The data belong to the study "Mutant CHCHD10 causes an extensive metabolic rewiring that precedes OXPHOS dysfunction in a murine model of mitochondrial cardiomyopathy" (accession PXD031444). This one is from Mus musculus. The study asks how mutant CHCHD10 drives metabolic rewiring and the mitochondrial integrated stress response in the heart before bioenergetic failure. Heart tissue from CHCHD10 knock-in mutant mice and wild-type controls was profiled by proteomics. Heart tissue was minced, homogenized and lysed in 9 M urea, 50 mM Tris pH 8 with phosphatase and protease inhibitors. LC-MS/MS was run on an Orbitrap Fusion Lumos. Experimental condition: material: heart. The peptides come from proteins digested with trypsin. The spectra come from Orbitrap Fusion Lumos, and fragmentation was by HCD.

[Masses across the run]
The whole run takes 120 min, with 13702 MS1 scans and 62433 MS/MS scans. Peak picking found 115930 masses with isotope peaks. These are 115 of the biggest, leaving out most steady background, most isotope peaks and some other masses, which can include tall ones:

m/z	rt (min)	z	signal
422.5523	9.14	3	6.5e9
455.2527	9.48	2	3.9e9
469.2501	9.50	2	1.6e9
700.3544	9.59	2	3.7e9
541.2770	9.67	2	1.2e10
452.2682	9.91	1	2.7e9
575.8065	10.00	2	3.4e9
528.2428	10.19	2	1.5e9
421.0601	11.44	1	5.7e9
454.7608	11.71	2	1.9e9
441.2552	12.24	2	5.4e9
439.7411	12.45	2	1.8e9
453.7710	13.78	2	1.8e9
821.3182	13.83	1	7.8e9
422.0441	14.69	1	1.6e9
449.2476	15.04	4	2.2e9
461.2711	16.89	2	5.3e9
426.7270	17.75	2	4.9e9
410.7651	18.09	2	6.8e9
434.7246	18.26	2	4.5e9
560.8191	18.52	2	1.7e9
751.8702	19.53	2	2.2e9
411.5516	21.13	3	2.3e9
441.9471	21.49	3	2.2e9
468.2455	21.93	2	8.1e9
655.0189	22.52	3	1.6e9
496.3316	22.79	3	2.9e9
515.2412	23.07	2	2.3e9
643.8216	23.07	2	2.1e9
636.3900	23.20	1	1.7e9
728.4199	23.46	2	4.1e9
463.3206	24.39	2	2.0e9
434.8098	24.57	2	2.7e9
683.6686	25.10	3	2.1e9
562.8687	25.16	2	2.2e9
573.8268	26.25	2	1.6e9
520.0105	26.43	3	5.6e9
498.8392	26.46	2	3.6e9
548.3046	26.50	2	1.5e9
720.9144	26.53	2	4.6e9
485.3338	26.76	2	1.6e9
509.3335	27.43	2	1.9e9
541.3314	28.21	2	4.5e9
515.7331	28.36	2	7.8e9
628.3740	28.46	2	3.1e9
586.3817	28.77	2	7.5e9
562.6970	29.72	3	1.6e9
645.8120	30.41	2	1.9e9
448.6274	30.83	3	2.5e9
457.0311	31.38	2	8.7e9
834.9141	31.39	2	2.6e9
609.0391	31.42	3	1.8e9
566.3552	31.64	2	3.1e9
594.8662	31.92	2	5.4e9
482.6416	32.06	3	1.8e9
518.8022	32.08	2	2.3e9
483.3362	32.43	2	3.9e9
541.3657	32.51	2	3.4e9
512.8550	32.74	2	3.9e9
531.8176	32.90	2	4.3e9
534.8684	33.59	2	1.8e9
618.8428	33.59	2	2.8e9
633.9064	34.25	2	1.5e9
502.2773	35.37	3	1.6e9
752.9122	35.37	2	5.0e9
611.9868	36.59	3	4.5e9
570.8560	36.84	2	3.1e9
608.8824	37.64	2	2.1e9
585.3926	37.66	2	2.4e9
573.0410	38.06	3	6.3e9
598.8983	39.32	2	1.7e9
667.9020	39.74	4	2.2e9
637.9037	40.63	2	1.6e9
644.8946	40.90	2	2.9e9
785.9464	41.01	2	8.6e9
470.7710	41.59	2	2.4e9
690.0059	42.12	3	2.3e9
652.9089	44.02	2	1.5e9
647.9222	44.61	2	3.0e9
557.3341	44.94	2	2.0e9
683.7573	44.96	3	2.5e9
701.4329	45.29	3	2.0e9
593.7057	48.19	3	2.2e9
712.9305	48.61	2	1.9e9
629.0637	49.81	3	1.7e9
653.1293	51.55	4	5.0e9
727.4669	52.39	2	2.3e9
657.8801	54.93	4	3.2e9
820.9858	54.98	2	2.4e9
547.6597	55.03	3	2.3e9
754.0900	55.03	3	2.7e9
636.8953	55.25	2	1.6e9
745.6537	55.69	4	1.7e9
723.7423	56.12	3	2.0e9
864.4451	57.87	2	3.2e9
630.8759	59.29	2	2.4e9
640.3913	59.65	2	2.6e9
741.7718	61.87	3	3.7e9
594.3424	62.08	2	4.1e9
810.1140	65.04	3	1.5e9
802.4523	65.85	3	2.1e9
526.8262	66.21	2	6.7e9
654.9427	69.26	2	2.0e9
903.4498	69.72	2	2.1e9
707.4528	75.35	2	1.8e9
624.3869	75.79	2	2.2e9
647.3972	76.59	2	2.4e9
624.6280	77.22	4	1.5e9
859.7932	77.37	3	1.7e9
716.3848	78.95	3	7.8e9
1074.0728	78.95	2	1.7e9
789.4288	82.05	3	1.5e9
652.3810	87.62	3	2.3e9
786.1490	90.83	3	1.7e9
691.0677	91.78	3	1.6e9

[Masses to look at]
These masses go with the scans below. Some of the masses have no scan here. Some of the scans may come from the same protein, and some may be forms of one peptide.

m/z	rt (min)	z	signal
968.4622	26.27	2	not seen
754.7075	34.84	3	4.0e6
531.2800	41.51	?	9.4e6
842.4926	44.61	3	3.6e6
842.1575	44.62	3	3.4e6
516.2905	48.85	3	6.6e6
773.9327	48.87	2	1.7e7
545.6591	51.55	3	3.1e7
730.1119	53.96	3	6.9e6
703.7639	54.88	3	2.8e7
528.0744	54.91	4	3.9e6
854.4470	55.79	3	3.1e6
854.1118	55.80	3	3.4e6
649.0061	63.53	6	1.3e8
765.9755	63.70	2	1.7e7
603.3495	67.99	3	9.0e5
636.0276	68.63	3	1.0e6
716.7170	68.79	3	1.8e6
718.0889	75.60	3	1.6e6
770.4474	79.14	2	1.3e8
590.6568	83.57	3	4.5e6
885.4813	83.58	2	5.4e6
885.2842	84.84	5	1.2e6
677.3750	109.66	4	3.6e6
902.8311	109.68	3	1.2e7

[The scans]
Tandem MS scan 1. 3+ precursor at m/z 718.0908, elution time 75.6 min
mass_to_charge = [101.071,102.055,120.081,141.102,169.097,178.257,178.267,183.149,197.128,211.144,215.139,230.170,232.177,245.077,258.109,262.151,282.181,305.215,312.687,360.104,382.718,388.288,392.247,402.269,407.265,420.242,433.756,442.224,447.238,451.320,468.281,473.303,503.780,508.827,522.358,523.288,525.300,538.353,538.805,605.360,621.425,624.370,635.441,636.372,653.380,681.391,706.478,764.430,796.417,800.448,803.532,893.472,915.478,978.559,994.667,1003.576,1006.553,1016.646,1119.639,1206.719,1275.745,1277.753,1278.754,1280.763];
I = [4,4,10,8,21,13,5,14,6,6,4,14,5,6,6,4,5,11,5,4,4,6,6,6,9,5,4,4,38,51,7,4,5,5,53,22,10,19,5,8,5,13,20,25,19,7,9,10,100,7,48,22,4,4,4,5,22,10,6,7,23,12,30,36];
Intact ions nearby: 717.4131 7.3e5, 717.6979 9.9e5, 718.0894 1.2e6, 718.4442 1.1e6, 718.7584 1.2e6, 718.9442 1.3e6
Peptide: [TMTpro]-YGVGDPILTEPAIAK[TMTpro] 99%
What each peak is:
ion	m/z
y1	451.320
y2	522.358
y3	635.441
y4	706.478
y5	803.532
y5 2+	402.269
b1	468.281
b2	525.300
b3	624.370
b4	681.391
b5	796.417
b6	893.472
b7	1006.553
b8	1119.639
a7	978.559
PA-CO internal	141.102
PA internal	169.097
PI-CO internal	183.149
LT-H2O internal	197.128
PI internal	211.144
LT internal	215.139
PAI internal	282.181
immonium E	102.055
tag ion	305.215
Likely also present: [TMTpro]-SMIQEVDEDFDSK[TMTpro] (3+), giving b2 523.288, y2 538.353, b3 636.372, y3 653.380, b4 764.430, y4 800.448, y5 915.478

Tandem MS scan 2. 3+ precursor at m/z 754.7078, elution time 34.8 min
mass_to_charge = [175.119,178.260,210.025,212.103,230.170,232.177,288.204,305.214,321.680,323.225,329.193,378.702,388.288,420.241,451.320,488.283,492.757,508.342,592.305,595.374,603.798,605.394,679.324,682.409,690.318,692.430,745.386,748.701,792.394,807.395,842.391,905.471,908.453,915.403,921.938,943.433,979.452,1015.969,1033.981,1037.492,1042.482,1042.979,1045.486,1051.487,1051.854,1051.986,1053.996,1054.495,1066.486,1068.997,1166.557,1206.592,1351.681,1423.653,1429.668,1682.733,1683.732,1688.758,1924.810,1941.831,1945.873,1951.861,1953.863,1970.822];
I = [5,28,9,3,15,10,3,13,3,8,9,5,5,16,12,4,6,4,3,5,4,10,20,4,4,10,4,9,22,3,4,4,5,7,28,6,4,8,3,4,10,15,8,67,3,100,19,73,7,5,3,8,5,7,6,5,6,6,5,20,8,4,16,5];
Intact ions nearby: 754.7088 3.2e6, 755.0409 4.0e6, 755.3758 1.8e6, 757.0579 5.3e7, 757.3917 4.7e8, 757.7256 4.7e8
Peptide: [TMTpro]-DSGDYTITAENSSGSK[TMTpro], carrying a sodium ion in place of a proton (+21.982 Da) at an undetermined site 90%
What each peak is:
ion	m/z
y1	451.320
y3	595.374
y4	682.409
y9	1206.592
y9 2+	603.798
y12 2+	792.394
y15 2+	921.938
b1	420.241
b4	679.324
b5	842.391
b6	943.433
parent-H2O 3+	748.701
tag ion	305.214

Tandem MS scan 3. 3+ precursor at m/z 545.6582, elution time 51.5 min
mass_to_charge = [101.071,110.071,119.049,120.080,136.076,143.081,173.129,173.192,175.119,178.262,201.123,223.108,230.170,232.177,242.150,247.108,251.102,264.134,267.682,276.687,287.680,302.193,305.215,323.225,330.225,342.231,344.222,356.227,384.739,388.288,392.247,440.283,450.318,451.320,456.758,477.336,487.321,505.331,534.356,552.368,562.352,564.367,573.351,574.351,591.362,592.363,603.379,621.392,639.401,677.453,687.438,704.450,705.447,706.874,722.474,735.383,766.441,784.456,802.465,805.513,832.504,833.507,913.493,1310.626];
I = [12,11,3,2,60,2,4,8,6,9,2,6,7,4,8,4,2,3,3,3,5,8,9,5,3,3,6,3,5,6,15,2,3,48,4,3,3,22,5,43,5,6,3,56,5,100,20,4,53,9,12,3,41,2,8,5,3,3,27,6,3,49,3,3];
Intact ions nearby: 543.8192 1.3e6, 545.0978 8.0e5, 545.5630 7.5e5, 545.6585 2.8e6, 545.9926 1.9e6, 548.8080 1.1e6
Peptide: [TMTpro]-SLSLQYSTK[TMTpro] 99%
What each peak is:
ion	m/z
y1	451.320
y2	552.368
y2 2+	276.687
y3	639.401
y4	802.465
b1	392.247
b2	505.331
b3	592.363
b4	705.447
b5	833.507
y2-H2O	534.356
y2-H2O 2+	267.682
y3-H2O	621.392
y4-H2O	784.456
y5-NH3	913.493
y5-H2O 2+	456.758
b2-H2O	487.321
b3-H2O	574.351
b4-H2O	687.438
a2	477.336
a3	564.367
a4	677.453
a5	805.513
LS-CO internal	173.129
LS internal	201.123
YS-CO internal	223.108
LQ internal	242.150
YS internal	251.102
immonium Q	101.071
immonium Y	136.076
tag ion	305.215

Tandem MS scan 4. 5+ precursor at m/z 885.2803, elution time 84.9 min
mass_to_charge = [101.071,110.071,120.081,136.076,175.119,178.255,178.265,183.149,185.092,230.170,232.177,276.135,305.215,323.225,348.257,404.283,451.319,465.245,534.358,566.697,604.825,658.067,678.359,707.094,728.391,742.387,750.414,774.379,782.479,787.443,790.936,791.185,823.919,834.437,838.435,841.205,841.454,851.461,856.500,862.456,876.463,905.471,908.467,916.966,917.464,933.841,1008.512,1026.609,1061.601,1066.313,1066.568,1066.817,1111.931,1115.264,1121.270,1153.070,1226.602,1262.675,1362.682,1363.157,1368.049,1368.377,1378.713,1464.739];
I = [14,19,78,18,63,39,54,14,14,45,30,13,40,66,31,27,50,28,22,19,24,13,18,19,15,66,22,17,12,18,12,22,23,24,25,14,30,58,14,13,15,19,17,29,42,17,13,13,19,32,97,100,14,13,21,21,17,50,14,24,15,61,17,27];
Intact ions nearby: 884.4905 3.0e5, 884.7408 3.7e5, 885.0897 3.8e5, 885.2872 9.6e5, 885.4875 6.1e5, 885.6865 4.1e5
Peptide: [TMTpro]-VTK[TMTpro]VN[Deamidated]K[TMTpro]DC[Carbamidomethyl]IFVAWDRPDSDGGSPITGYLIER 25% or [TMTpro]-VTK[TMTpro]VNK[TMTpro]DC[Carbamidomethyl]IFVAWDRPDSDGGSPITGYLIER picked at isotope +1 10%
What each peak is for the leading candidate:
ion	m/z
y1	175.119
y6	750.414
y7	851.461
y9	1061.601
y12	1262.675
y14	1464.739
y17 2+	916.966
y24 2+	1362.682
b1	404.283
b9 3+	658.067
b10 3+	707.094
b22 3+	1121.270
y7-NH3	834.437
immonium F	120.081
immonium Y	136.076
tag ion	305.215
y17 2+ isotope	917.464

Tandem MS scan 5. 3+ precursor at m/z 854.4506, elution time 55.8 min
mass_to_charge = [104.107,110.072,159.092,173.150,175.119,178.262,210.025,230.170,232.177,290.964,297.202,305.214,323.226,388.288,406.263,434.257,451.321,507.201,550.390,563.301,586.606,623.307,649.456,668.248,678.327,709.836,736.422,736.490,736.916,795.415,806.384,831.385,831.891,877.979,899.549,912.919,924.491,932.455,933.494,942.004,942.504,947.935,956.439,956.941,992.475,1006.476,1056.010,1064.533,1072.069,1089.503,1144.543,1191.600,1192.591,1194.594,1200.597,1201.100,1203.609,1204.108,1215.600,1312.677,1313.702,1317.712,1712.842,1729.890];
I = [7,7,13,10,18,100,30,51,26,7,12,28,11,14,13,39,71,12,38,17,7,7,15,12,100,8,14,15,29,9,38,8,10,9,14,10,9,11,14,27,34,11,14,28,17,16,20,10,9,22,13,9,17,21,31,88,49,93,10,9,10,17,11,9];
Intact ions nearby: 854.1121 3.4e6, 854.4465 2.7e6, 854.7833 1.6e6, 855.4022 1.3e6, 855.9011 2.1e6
Peptide: [TMTpro]-EEDQPADRWTEYSVVK[TMTpro] picked at isotope +1 99%
What each peak is:
ion	m/z
y1	451.321
y2	550.390
y3	649.456
y4	736.490
y5	899.549
y9 2+	736.422
y12 2+	877.979
y13 2+	942.004
b1	434.257
b2	563.301
b3	678.327
b4	806.384
b7	1089.503
b8 2+	623.307
b11 2+	831.385
b12 2+	912.919
b13 2+	956.439
y13-NH3 2+	933.494
b13-NH3 2+	947.935
a1	406.263
immonium W	159.092
tag ion	305.214
b11 2+ isotope	831.891
y13 2+ isotope	942.504
b13 2+ isotope	956.941

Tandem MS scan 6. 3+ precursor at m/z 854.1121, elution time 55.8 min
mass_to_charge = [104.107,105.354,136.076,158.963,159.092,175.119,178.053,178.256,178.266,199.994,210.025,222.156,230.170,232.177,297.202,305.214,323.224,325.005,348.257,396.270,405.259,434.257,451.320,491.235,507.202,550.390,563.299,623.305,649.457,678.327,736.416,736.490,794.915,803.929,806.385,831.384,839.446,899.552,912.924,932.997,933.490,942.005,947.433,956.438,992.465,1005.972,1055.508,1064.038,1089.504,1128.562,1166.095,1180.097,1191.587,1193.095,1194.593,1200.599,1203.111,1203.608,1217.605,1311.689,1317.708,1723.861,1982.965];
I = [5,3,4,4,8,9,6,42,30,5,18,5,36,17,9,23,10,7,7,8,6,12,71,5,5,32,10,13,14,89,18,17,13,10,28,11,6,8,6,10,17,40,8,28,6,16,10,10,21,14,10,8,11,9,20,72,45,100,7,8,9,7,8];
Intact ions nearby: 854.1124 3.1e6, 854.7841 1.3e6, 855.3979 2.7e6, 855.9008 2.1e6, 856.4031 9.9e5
Peptide: [TMTpro]-EEDQPADRWTEYSVVK[TMTpro] 99%
What each peak is:
ion	m/z
y1	451.320
y2	550.390
y3	649.457
y4	736.490
y5	899.552
y9 2+	736.416
y13 2+	942.005
y15 2+	1064.038
b1	434.257
b2	563.299
b3	678.327
b4	806.385
b7	1089.504
b8 2+	623.305
b11 2+	831.384
b12 2+	912.924
b13 2+	956.438
b14 2+	1005.972
b15 2+	1055.508
y13-H2O 2+	932.997
y13-NH3 2+	933.490
b13-H2O 2+	947.433
immonium Y	136.076
immonium W	159.092
tag ion	305.214

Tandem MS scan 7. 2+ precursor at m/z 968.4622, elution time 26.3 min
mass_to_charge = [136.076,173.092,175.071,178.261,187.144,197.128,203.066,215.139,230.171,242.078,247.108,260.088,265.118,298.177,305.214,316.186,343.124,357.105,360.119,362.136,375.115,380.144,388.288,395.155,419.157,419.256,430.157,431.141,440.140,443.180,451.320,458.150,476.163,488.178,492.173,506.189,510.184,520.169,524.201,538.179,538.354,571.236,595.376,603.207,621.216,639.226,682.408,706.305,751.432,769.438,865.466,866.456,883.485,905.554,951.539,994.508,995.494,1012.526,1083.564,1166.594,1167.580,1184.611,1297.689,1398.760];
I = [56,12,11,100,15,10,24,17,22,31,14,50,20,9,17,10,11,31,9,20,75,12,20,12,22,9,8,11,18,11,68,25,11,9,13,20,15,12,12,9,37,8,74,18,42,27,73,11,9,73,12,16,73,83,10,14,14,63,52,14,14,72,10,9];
Against scan 2, the neutral mass is about 326.19 Da lighter. Recurring here: that scan's y1, y3 and y4.
Peptide: DSGDYTITAENSSGSK[TMTpro] 99%
What each peak is:
ion	m/z
y1	451.320
y2	538.354
y3	595.376
y4	682.408
y5	769.438
y6	883.485
y7	1012.526
y8	1083.564
y9	1184.611
y10	1297.689
b2	203.066
b3	260.088
b4	375.115
b5	538.179
b6	639.226
y5-H2O	751.432
y6-H2O	865.466
y6-NH3	866.456
y7-H2O	994.508
y7-NH3	995.494
y9-H2O	1166.594
y9-NH3	1167.580
b3-H2O	242.078
b4-H2O	357.105
b5-H2O	520.169
b6-H2O	621.216
a2	175.071
a5	510.184
TA internal	173.092
TI-CO internal	187.144
TI-H2O internal	197.128
TI internal	215.139
YT-H2O internal	247.108
YT internal	265.118
TIT-H2O internal	298.177
TIT internal	316.186
DYT-H2O internal	362.136
DYT internal	380.144
immonium Y	136.076
tag ion	305.214

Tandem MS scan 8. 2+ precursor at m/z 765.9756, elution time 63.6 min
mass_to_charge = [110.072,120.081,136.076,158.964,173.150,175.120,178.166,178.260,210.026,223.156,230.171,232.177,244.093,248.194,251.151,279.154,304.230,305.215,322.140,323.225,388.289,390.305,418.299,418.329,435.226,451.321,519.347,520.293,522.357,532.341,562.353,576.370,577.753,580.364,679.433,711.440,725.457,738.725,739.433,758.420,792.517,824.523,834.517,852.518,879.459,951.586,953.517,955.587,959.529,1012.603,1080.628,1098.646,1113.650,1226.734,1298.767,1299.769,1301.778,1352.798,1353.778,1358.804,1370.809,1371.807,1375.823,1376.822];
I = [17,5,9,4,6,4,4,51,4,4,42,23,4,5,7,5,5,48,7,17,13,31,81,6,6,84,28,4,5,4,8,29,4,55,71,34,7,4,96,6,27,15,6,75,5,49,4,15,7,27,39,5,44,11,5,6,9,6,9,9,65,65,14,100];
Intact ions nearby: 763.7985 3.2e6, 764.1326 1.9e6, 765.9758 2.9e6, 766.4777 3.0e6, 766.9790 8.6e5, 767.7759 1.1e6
Peptide: [TMTpro]-LTGYIVEK[TMTpro] 35% or [TMTpro]-ITGYLVEK[TMTpro] 30% or [TMTpro]-ITGYIVEK[TMTpro] 30%
Leucine and isoleucine cannot be told apart here.
What each peak is for the leading candidate:
ion	m/z
y1	451.321
y2	580.364
y3	679.433
y4	792.517
y5	955.587
y6	1012.603
y7	1113.650
b1	418.299
b2	519.347
b3	576.370
b4	739.433
b5	852.518
b6	951.586
b7	1080.628
y2-H2O	562.353
a1	390.305
a4	711.440
a5	824.523
TGY internal	322.140
TGYI internal	435.226
immonium Y	136.076
tag ion	305.215

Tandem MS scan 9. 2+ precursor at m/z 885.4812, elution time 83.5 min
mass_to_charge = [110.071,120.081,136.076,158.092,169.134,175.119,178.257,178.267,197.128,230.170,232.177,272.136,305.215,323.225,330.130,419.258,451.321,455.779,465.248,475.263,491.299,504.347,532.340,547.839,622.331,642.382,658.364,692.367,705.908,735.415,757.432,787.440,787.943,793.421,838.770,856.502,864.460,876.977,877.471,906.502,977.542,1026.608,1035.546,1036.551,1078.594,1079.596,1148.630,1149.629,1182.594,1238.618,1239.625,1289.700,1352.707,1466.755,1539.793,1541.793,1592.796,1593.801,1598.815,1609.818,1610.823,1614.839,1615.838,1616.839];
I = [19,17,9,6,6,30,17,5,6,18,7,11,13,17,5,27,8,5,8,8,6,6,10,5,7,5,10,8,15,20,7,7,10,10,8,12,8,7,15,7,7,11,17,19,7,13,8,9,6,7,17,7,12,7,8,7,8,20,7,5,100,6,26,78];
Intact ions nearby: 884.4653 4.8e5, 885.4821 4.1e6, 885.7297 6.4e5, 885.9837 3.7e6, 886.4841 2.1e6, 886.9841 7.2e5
Peptide: [TMTpro]-NLC[Carbamidomethyl]TLELFSVNR 99%
What each peak is:
ion	m/z
y1	175.119
y4	475.263
y5	622.331
y6	735.415
y7	864.460
y8	977.542
y9	1078.594
y10	1238.618
b1	419.258
b2	532.340
b3	692.367
b4	793.421
b5	906.502
b6	1035.546
b7	1148.630
y1-NH3	158.092
y2-NH3	272.136
a2	504.347
immonium F	120.081
tag ion	305.215
b6 isotope	1036.551
b7 isotope	1149.629

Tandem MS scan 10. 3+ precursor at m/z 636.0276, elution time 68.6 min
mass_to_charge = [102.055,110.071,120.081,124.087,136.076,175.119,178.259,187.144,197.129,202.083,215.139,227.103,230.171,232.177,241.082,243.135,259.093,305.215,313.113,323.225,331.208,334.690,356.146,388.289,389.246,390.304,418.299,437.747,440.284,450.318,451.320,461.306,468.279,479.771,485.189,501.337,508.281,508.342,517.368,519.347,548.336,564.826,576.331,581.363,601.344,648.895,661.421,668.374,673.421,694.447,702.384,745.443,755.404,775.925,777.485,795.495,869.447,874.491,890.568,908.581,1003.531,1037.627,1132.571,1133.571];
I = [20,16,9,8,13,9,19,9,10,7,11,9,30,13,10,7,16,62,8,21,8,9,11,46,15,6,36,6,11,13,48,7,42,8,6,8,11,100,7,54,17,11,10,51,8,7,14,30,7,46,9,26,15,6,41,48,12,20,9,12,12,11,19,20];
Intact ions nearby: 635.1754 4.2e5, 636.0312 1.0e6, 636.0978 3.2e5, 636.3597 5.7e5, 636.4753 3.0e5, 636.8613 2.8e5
Peptide: [TMTpro]-YILTLENSC[Carbamidomethyl]GK[TMTpro] 99%
What each peak is:
ion	m/z
y1	451.320
y2	508.342
y3	668.374
y3 2+	334.690
y4	755.404
y5	869.447
b1	468.279
b2	581.363
b3	694.447
b4	795.495
b5	908.581
b6	1037.627
b4-H2O	777.485
b5-H2O	890.568
a1	440.284
LT-CO internal	187.144
LT-H2O internal	197.129
NS internal	202.083
LT internal	215.139
LE internal	243.135
immonium E	102.055
immonium Y	136.076
tag ion	305.215

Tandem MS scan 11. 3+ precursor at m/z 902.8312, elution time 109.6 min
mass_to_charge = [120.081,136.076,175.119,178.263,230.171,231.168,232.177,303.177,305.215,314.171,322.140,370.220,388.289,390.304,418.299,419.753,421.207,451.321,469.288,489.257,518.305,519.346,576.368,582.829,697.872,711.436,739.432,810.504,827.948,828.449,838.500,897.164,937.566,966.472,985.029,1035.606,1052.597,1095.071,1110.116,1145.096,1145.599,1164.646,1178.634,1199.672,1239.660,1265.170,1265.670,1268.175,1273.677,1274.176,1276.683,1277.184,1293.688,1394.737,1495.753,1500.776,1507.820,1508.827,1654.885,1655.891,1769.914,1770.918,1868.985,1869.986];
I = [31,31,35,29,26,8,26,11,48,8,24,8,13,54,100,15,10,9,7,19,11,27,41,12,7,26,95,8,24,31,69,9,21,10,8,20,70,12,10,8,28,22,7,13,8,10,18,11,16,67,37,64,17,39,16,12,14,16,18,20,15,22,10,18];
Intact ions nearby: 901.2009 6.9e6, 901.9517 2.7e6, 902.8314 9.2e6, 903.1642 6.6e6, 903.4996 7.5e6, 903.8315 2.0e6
Peptide: [TMTpro]-ITGYVVDFLTEENK[TMTpro]WQR 99%
What each peak is:
ion	m/z
y1	175.119
y2	303.177
y3	489.257
y5	1035.606
y5 2+	518.305
y6	1164.646
y6 2+	582.829
y7	1293.688
y8	1394.737
y8 2+	697.872
y9	1507.820
y10	1654.885
y10 2+	827.948
y11	1769.914
y12	1868.985
y16 2+	1145.096
b1	418.299
b2	519.346
b3	576.368
b4	739.432
b5	838.500
b6	937.566
b7	1052.597
b8	1199.672
a1	390.304
a4	711.436
a5	810.504
VVD internal	314.171
TGY internal	322.140
TGYV internal	421.207
immonium F	120.081
immonium Y	136.076
tag ion	305.215
y10 2+ isotope	828.449
y9 isotope	1508.827
y10 isotope	1655.891
y11 isotope	1770.918
y12 isotope	1869.986

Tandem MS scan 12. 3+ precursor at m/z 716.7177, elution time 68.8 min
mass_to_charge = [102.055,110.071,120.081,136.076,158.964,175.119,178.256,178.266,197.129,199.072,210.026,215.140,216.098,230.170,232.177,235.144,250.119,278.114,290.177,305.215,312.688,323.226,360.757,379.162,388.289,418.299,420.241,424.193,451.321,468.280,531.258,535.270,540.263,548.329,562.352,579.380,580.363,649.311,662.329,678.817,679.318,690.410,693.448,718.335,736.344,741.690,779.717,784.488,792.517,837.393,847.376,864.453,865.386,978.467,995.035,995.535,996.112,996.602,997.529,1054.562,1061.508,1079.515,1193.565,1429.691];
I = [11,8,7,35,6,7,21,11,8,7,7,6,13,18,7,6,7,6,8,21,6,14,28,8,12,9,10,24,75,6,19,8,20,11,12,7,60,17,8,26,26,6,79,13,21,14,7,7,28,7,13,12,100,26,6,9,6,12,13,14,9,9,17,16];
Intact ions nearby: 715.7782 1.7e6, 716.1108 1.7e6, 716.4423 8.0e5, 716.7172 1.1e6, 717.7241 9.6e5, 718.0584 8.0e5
Peptide: [TMTpro]-DDGGSEITNYVLEK[TMTpro] 99%
What each peak is:
ion	m/z
y1	451.321
y2	580.363
y3	693.448
y4	792.517
b1	420.241
b2	535.270
b4	649.311
b5	736.344
b6	865.386
b7	978.467
b8	1079.515
b9	1193.565
y2-H2O	562.352
b5-H2O	718.335
b6-H2O	847.376
b8-H2O	1061.508
a6	837.393
IT-H2O internal	197.129
IT internal	215.140
TN internal	216.098
NY-CO internal	250.119
NY internal	278.114
TNY internal	379.162
immonium E	102.055
immonium Y	136.076
tag ion	305.215

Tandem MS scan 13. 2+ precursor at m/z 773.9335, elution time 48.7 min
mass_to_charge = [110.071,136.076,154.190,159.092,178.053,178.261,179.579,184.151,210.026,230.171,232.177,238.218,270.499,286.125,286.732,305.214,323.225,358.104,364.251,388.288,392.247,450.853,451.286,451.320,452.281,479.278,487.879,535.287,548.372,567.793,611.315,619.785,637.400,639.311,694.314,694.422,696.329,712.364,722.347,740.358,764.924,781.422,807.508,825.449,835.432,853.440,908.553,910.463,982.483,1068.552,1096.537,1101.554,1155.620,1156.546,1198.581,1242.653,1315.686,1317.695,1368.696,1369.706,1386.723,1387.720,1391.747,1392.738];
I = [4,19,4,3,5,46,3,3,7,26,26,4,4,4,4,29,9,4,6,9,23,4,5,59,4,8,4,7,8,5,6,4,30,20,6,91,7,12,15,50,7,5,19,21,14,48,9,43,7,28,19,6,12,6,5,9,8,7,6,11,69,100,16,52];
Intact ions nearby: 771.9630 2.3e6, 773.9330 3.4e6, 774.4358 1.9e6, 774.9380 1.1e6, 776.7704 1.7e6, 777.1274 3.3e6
Peptide: [TMTpro]-SSC[Carbamidomethyl]TIGWK[TMTpro] 99%
What each peak is:
ion	m/z
y1	451.320
y2	637.400
y3	694.422
y4	807.508
y5	908.553
y7	1155.620
b1	392.247
b2	479.278
b3	639.311
b4	740.358
b5	853.440
b6	910.463
b7	1096.537
b4-H2O	722.347
b5-H2O	835.432
a1	364.251
a2	451.286
a3	611.315
a4	712.364
a5	825.449
a7	1068.552
parent-H2O 2+	764.924
immonium W	159.092
tag ion	305.214

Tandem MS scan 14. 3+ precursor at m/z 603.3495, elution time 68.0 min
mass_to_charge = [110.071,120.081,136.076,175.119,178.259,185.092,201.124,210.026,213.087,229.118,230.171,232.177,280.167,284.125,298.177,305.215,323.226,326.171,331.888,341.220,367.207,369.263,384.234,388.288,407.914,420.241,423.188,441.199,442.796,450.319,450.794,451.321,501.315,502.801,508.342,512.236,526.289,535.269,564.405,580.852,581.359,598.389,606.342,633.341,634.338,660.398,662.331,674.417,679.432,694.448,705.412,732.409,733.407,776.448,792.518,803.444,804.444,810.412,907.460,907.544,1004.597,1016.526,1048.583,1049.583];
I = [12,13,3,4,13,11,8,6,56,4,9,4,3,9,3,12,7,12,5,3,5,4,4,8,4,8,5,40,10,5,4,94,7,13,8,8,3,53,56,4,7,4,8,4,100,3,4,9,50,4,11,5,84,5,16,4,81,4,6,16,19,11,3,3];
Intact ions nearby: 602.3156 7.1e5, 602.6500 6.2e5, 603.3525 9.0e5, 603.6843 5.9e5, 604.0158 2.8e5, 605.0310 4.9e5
Peptide: [TMTpro]-DDVVAPDLDLK[TMTpro] 99%
What each peak is:
ion	m/z
y1	451.321
y2	564.405
y3	679.432
y4	792.518
y5	907.544
y6	1004.597
y6 2+	502.801
b1	420.241
b2	535.269
b3	634.338
b4	733.407
b5	804.444
b7	1016.526
a3	606.342
a4	705.412
a5	776.448
PD-CO internal	185.092
DL-CO internal	201.124
PD internal	213.087
DL internal	229.118
APD internal	284.125
PDL internal	326.171
PDLD internal	441.199
tag ion	305.215

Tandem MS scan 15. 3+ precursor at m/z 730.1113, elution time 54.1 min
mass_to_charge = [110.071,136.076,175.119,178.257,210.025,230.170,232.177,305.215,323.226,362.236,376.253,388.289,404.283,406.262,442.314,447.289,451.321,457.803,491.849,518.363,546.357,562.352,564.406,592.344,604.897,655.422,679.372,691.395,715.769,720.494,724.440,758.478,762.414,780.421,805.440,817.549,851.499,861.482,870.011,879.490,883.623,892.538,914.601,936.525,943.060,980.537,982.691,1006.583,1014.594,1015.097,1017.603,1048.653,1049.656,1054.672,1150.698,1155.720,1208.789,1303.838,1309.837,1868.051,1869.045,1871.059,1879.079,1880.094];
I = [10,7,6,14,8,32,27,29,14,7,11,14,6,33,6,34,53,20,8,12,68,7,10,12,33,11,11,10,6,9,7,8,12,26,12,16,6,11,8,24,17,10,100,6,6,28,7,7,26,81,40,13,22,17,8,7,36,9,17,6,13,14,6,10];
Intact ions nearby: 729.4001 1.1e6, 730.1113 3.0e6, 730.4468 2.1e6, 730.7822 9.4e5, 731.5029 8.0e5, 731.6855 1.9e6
Peptide: [TMTpro]-TWSTVTPEVK[TMTpro]K[TMTpro] 99%
What each peak is:
ion	m/z
y1	451.321
y2	883.623
y2 2+	442.314
y3	982.691
y3 2+	491.849
y5	1208.789
y5 2+	604.897
y6	1309.837
y6 2+	655.422
b1	406.262
b2	592.344
b3	679.372
b4	780.421
b5	879.490
b6	980.537
b4-H2O	762.414
b5-H2O	861.482
a5	851.499
parent-NH3 3+	724.440
PEVK[TMTpro] internal	758.478
tag ion	305.215

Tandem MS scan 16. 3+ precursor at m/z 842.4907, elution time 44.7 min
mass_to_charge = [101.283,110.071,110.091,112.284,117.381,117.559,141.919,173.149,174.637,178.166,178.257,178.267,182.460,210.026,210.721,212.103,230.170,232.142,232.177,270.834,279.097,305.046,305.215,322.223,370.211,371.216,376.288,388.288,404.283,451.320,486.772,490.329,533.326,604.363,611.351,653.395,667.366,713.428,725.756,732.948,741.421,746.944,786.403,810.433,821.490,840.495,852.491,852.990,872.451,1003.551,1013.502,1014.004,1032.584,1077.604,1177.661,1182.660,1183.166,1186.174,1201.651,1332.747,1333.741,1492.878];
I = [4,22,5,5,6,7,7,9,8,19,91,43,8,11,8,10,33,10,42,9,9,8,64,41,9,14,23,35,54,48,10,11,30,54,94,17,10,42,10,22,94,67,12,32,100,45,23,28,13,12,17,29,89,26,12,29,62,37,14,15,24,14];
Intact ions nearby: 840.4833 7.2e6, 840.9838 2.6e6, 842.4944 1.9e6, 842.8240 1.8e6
Peptide: [TMTpro]-VEAHVYGK[TMTpro]PNPIC[Carbamidomethyl]K[TMTpro] picked at isotope +1 99%
What each peak is:
ion	m/z
y1	451.320
y2	611.351
y4	821.490
y6	1032.584
y7 2+	732.948
b1	404.283
b2	533.326
b3	604.363
b4	741.421
b4 2+	371.216
b5	840.495
b6	1003.551
b8	1492.878
b8 2+	746.944
b10 2+	852.491
a1	376.288
a4	713.428
PN internal	212.103
GK[TMTpro] internal	490.329
YGK[TMTpro] internal	653.395
immonium H	110.071
tag ion	305.215
b10 2+ isotope	852.990

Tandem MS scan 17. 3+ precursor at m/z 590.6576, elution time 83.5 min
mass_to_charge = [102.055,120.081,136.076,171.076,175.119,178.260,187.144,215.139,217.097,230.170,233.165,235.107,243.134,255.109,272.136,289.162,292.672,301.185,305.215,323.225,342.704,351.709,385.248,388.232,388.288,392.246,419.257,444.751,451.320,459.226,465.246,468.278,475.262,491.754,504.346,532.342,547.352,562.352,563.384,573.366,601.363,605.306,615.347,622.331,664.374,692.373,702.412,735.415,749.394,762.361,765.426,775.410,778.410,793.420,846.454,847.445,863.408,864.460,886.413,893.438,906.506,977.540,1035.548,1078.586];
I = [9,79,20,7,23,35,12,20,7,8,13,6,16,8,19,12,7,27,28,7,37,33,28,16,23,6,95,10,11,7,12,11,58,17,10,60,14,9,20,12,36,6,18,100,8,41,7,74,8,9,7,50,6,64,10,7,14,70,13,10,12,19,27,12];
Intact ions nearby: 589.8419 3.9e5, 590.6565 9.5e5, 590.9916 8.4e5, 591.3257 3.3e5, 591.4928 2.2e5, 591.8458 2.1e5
The same neutral mass as scan 9, at another charge and at about the same time. Shared peaks include scan 9's b6, y1, y4, y5, y6, y7, y8 and y9.
Peptide: [TMTpro]-NLC[Carbamidomethyl]TLELFSVNR 99%
What each peak is:
ion	m/z
y1	175.119
y2	289.162
y3	388.232
y4	475.262
y5	622.331
y6	735.415
y7	864.460
y8	977.540
y9	1078.586
b1	419.257
b2	532.342
b3	692.373
b4	793.420
b5	906.506
b6	1035.548
y2-NH3	272.136
y5-NH3	605.306
y7-H2O	846.454
b4-H2O	775.410
a2	504.346
a3	664.374
a4	765.426
TL-CO internal	187.144
TL internal	215.139
FS-H2O internal	217.097
FS internal	235.107
LE internal	243.134
immonium E	102.055
immonium F	120.081
tag ion	305.215

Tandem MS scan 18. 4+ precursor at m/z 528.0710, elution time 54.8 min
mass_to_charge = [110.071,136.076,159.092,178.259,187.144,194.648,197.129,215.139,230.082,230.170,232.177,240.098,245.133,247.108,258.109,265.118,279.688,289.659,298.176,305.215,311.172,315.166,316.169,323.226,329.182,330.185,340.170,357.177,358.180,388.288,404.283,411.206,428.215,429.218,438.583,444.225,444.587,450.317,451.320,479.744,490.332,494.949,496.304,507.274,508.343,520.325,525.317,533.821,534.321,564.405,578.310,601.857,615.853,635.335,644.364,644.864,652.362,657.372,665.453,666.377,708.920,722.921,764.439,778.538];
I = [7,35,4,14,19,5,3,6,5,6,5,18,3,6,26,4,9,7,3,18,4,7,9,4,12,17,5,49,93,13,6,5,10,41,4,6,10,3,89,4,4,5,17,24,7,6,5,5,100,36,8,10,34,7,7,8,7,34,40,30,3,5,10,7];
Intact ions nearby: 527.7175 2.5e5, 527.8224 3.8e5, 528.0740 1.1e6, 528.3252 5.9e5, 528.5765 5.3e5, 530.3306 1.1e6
Peptide: [TMTpro]-SDAGK[TMTpro]YTITLK[TMTpro] 90%
What each peak is:
ion	m/z
y1	451.320
y2	564.405
y3	665.453
y4	778.538
b2	507.274
b3	578.310
b4	635.335
b5 2+	534.321
b6 2+	615.853
b7 2+	666.377
b8 2+	722.921
b5-H2O 2+	525.317
b7-H2O 2+	657.372
b9-H2O 2+	764.439
TI-CO internal	187.144
TI-H2O internal	197.129
TI internal	215.139
YT-H2O internal	247.108
YT internal	265.118
GK[TMTpro] internal	490.332
immonium Y	136.076
tag ion	305.215

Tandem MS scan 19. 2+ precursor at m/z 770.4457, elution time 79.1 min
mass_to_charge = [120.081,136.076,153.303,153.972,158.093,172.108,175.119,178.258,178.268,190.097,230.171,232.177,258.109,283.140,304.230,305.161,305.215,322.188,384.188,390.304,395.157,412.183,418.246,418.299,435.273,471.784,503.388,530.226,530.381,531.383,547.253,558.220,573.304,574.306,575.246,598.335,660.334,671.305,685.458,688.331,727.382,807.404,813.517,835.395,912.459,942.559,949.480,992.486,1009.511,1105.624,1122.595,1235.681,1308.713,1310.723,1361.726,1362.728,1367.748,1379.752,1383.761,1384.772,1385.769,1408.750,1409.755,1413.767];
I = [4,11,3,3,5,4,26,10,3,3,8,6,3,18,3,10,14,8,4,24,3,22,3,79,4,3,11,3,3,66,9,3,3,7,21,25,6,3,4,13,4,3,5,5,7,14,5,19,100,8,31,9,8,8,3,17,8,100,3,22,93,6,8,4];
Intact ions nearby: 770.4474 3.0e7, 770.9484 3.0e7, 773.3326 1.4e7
Peptide: [TMTpro]-LIPGQEYIFR 99%
What each peak is:
ion	m/z
y1	175.119
y2	322.188
y3	435.273
y4	598.335
y5	727.382
y7	912.459
y8	1009.511
y9	1122.595
b1	418.299
b2	531.383
b4	685.458
b5	813.517
b6	942.559
b7	1105.624
y1-NH3	158.093
y2-NH3	305.161
y3-NH3	418.246
y8-NH3	992.486
a1	390.304
a2	503.388
QE internal	258.109
PGQ internal	283.140
PGQE internal	412.183
PGQEY internal	575.246
PGQEYI internal	688.331
immonium F	120.081
immonium Y	136.076
tag ion	305.215

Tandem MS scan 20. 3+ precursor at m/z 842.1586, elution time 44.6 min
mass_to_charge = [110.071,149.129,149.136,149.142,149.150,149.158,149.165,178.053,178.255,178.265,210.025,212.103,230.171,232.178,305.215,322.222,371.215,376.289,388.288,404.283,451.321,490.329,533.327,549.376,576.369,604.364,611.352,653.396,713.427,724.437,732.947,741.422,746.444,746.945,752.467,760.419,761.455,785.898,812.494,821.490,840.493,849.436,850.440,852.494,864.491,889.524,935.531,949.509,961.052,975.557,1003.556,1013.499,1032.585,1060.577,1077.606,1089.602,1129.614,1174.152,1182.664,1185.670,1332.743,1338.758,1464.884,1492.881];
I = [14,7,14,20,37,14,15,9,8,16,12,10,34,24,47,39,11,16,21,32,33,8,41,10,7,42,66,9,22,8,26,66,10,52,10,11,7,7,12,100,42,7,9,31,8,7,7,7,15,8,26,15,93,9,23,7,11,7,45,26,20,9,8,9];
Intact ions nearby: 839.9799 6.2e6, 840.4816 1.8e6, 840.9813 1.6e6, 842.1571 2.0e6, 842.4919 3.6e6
Peptide: [TMTpro]-VEAHVYGK[TMTpro]PNPIC[Carbamidomethyl]K[TMTpro] 99%
What each peak is:
ion	m/z
y1	451.321
y2	611.352
y3	724.437
y4	821.490
y5	935.531
y6	1032.585
y7	1464.884
y7 2+	732.947
y8 2+	761.455
y11 2+	961.052
b1	404.283
b2	533.327
b3	604.364
b4	741.422
b4 2+	371.215
b5	840.493
b6	1003.556
b7	1060.577
b8	1492.881
b8 2+	746.945
b10 2+	852.494
a1	376.289
a3	576.369
a4	713.427
a5	812.494
a6	975.557
PN internal	212.103
GK[TMTpro] internal	490.329
YGK[TMTpro] internal	653.396
VYGK[TMTpro] internal	752.467
immonium H	110.071
tag ion	305.215

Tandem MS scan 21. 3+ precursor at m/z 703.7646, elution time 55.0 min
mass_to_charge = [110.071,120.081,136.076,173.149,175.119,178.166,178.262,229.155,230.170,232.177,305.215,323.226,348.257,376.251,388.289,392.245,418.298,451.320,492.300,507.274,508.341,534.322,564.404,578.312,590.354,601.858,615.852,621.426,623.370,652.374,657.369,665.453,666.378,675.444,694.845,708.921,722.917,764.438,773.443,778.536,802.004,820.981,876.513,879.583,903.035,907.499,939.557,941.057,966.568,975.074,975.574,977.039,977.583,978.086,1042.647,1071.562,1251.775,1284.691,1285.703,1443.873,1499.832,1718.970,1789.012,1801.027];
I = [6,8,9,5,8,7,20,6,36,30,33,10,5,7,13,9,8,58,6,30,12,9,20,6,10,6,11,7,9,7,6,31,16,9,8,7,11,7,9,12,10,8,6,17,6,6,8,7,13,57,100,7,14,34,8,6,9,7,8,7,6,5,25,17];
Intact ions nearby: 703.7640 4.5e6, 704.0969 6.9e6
Same neutral mass as scan 18, in a different charge state and at about the same time. Recurring here: scan 18's b5 2+, b6 2+, b7 2+, b8 2+, y1, y2, y3 and y4.
Peptide: [TMTpro]-SDAGK[TMTpro]YTITLK[TMTpro] 99%
What each peak is:
ion	m/z
y1	451.320
y2	564.404
y3	665.453
y4	778.536
y5	879.583
y6	1042.647
y9 2+	802.004
b1	392.245
b2	507.274
b3	578.312
b5 2+	534.322
b6 2+	615.852
b7 2+	666.378
b8 2+	722.917
b9 2+	773.443
b7-H2O 2+	657.369
b9-H2O 2+	764.438
b10-H2O 2+	820.981
immonium Y	136.076
tag ion	305.215

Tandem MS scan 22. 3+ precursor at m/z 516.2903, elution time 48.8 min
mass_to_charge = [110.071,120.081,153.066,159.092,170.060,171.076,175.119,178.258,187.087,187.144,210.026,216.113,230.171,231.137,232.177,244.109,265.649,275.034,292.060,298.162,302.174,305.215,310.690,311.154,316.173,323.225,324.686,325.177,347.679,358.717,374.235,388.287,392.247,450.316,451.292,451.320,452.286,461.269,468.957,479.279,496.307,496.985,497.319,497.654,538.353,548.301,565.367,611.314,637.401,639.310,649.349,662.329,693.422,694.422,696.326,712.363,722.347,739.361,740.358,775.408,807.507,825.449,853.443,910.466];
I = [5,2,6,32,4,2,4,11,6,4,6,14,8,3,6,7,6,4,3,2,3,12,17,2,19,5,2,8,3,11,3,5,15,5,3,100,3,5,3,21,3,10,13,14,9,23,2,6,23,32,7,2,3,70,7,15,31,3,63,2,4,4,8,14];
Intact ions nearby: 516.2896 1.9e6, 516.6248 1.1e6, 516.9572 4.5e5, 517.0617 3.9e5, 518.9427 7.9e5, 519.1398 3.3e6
The same neutral mass as scan 13, at another charge and at about the same time. Shared peaks include that scan's b3, b4, b5, b6, y1, y2, y3 and y4.
Peptide: [TMTpro]-SSC[Carbamidomethyl]TIGWK[TMTpro] 99%
What each peak is:
ion	m/z
y1	451.320
y2	637.401
y3	694.422
y4	807.507
b1	392.247
b2	479.279
b3	639.310
b4	740.358
b5	853.443
b6	910.466
y2-NH3 2+	310.690
b2-H2O	461.269
b4-H2O	722.347
a3	611.314
a4	712.363
a5	825.449
GW-CO internal	216.113
GW internal	244.109
immonium W	159.092
tag ion	305.215

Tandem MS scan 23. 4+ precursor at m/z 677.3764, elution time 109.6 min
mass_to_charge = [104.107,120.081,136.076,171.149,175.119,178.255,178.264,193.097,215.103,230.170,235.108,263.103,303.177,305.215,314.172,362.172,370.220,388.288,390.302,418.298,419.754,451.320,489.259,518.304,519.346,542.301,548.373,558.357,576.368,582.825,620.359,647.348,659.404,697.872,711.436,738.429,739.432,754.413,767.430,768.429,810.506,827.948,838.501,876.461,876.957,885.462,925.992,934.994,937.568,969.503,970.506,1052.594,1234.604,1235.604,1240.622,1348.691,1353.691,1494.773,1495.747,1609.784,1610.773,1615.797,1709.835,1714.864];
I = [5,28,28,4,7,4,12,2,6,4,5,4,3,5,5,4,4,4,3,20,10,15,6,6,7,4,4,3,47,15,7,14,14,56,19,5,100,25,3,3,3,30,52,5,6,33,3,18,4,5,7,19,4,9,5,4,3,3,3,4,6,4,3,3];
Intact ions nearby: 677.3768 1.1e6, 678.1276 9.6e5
The same neutral mass as scan 11, in a different charge state and at about the same time. Shared peaks include scan 11's b7, y1, y2, y3, y5 2+, y6 2+, y8 2+ and y10 2+.
Peptide: [TMTpro]-ITGYVVDFLTEENK[TMTpro]WQR 99%
What each peak is:
ion	m/z
y1	175.119
y2	303.177
y3	489.259
y5 2+	518.304
y6 2+	582.825
y7 2+	647.348
y8 2+	697.872
y9 2+	754.413
y10 2+	827.948
y11 2+	885.462
y12 2+	934.994
b1	418.298
b2	519.346
b3	576.368
b4	739.432
b5	838.501
b6	937.568
b7	1052.594
y11-H2O 2+	876.461
y12-H2O 2+	925.992
b3-H2O	558.357
a1	390.302
a3	548.373
a4	711.436
a5	810.506
VD internal	215.103
DF-CO internal	235.108
DF internal	263.103
VVD internal	314.172
VDF internal	362.172
immonium F	120.081
immonium Y	136.076
tag ion	305.215
y11-H2O 2+ isotope	876.957

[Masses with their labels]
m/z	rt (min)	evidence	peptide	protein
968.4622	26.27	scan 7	DSGDYTITAENSSGSK[TMTpro]	Ttn
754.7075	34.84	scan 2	[TMTpro]-DSGDYTITAENSSGSK[TMTpro] with a sodium ion in place of a proton (+21.982 Da); the site is not settled	Ttn
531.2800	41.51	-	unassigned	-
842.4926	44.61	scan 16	[TMTpro]-VEAHVYGK[TMTpro]PNPIC[Carbamidomethyl]K[TMTpro] picked at isotope +1	Ttn
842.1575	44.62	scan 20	[TMTpro]-VEAHVYGK[TMTpro]PNPIC[Carbamidomethyl]K[TMTpro]	Ttn
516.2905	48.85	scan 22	[TMTpro]-SSC[Carbamidomethyl]TIGWK[TMTpro]	Ttn
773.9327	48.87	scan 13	[TMTpro]-SSC[Carbamidomethyl]TIGWK[TMTpro]	Ttn
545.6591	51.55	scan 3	[TMTpro]-SLSLQYSTK[TMTpro]	Ttn
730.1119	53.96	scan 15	[TMTpro]-TWSTVTPEVK[TMTpro]K[TMTpro]	Ttn
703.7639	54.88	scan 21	[TMTpro]-SDAGK[TMTpro]YTITLK[TMTpro]	Ttn
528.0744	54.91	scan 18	[TMTpro]-SDAGK[TMTpro]YTITLK[TMTpro]	Ttn
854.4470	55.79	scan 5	[TMTpro]-EEDQPADRWTEYSVVK[TMTpro] picked at isotope +1	Ttn
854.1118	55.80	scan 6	[TMTpro]-EEDQPADRWTEYSVVK[TMTpro]	Ttn
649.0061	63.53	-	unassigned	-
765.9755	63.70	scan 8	[TMTpro]-LTGYIVEK[TMTpro] (I or L uncertain)	Ttn
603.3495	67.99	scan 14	[TMTpro]-DDVVAPDLDLK[TMTpro]	Ttn
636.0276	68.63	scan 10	[TMTpro]-YILTLENSC[Carbamidomethyl]GK[TMTpro]	Ttn
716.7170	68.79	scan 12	[TMTpro]-DDGGSEITNYVLEK[TMTpro]	Ttn
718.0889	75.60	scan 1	[TMTpro]-YGVGDPILTEPAIAK[TMTpro]	Ttn
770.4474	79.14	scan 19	[TMTpro]-LIPGQEYIFR	Ttn
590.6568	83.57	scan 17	[TMTpro]-NLC[Carbamidomethyl]TLELFSVNR	Ttn
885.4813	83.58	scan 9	[TMTpro]-NLC[Carbamidomethyl]TLELFSVNR	Ttn
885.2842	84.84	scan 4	[TMTpro]-VTK[TMTpro]VN[Deamidated]K[TMTpro]DC[Carbamidomethyl]IFVAWDRPDSDGGSPITGYLIER (only a guess)	Ttn, if the peptide is right
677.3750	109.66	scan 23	[TMTpro]-ITGYVVDFLTEENK[TMTpro]WQR	Ttn
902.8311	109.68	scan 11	[TMTpro]-ITGYVVDFLTEENK[TMTpro]WQR	Ttn

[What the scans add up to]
- Scans 1, 2, 3, 5, 6, 7, 8, 9, 10, 11, 12, 13, 14, 15, 16, 17, 18, 19, 20, 21, 22 and 23: 15 peptides of Titin (Ttn, A2ASS6). These scans cover residues 20533-20543, 20628-20643, 20707-20720, 20845-20854, 21138-21149, 21151-21166, 21257-21271, 21308-21315, 21553-21563, 21687-21694, 21704-21720, 21724-21732, 21764-21774, 21837-21847 and 21891-21904 of its 35213 residues. Scan 4 may belong here too.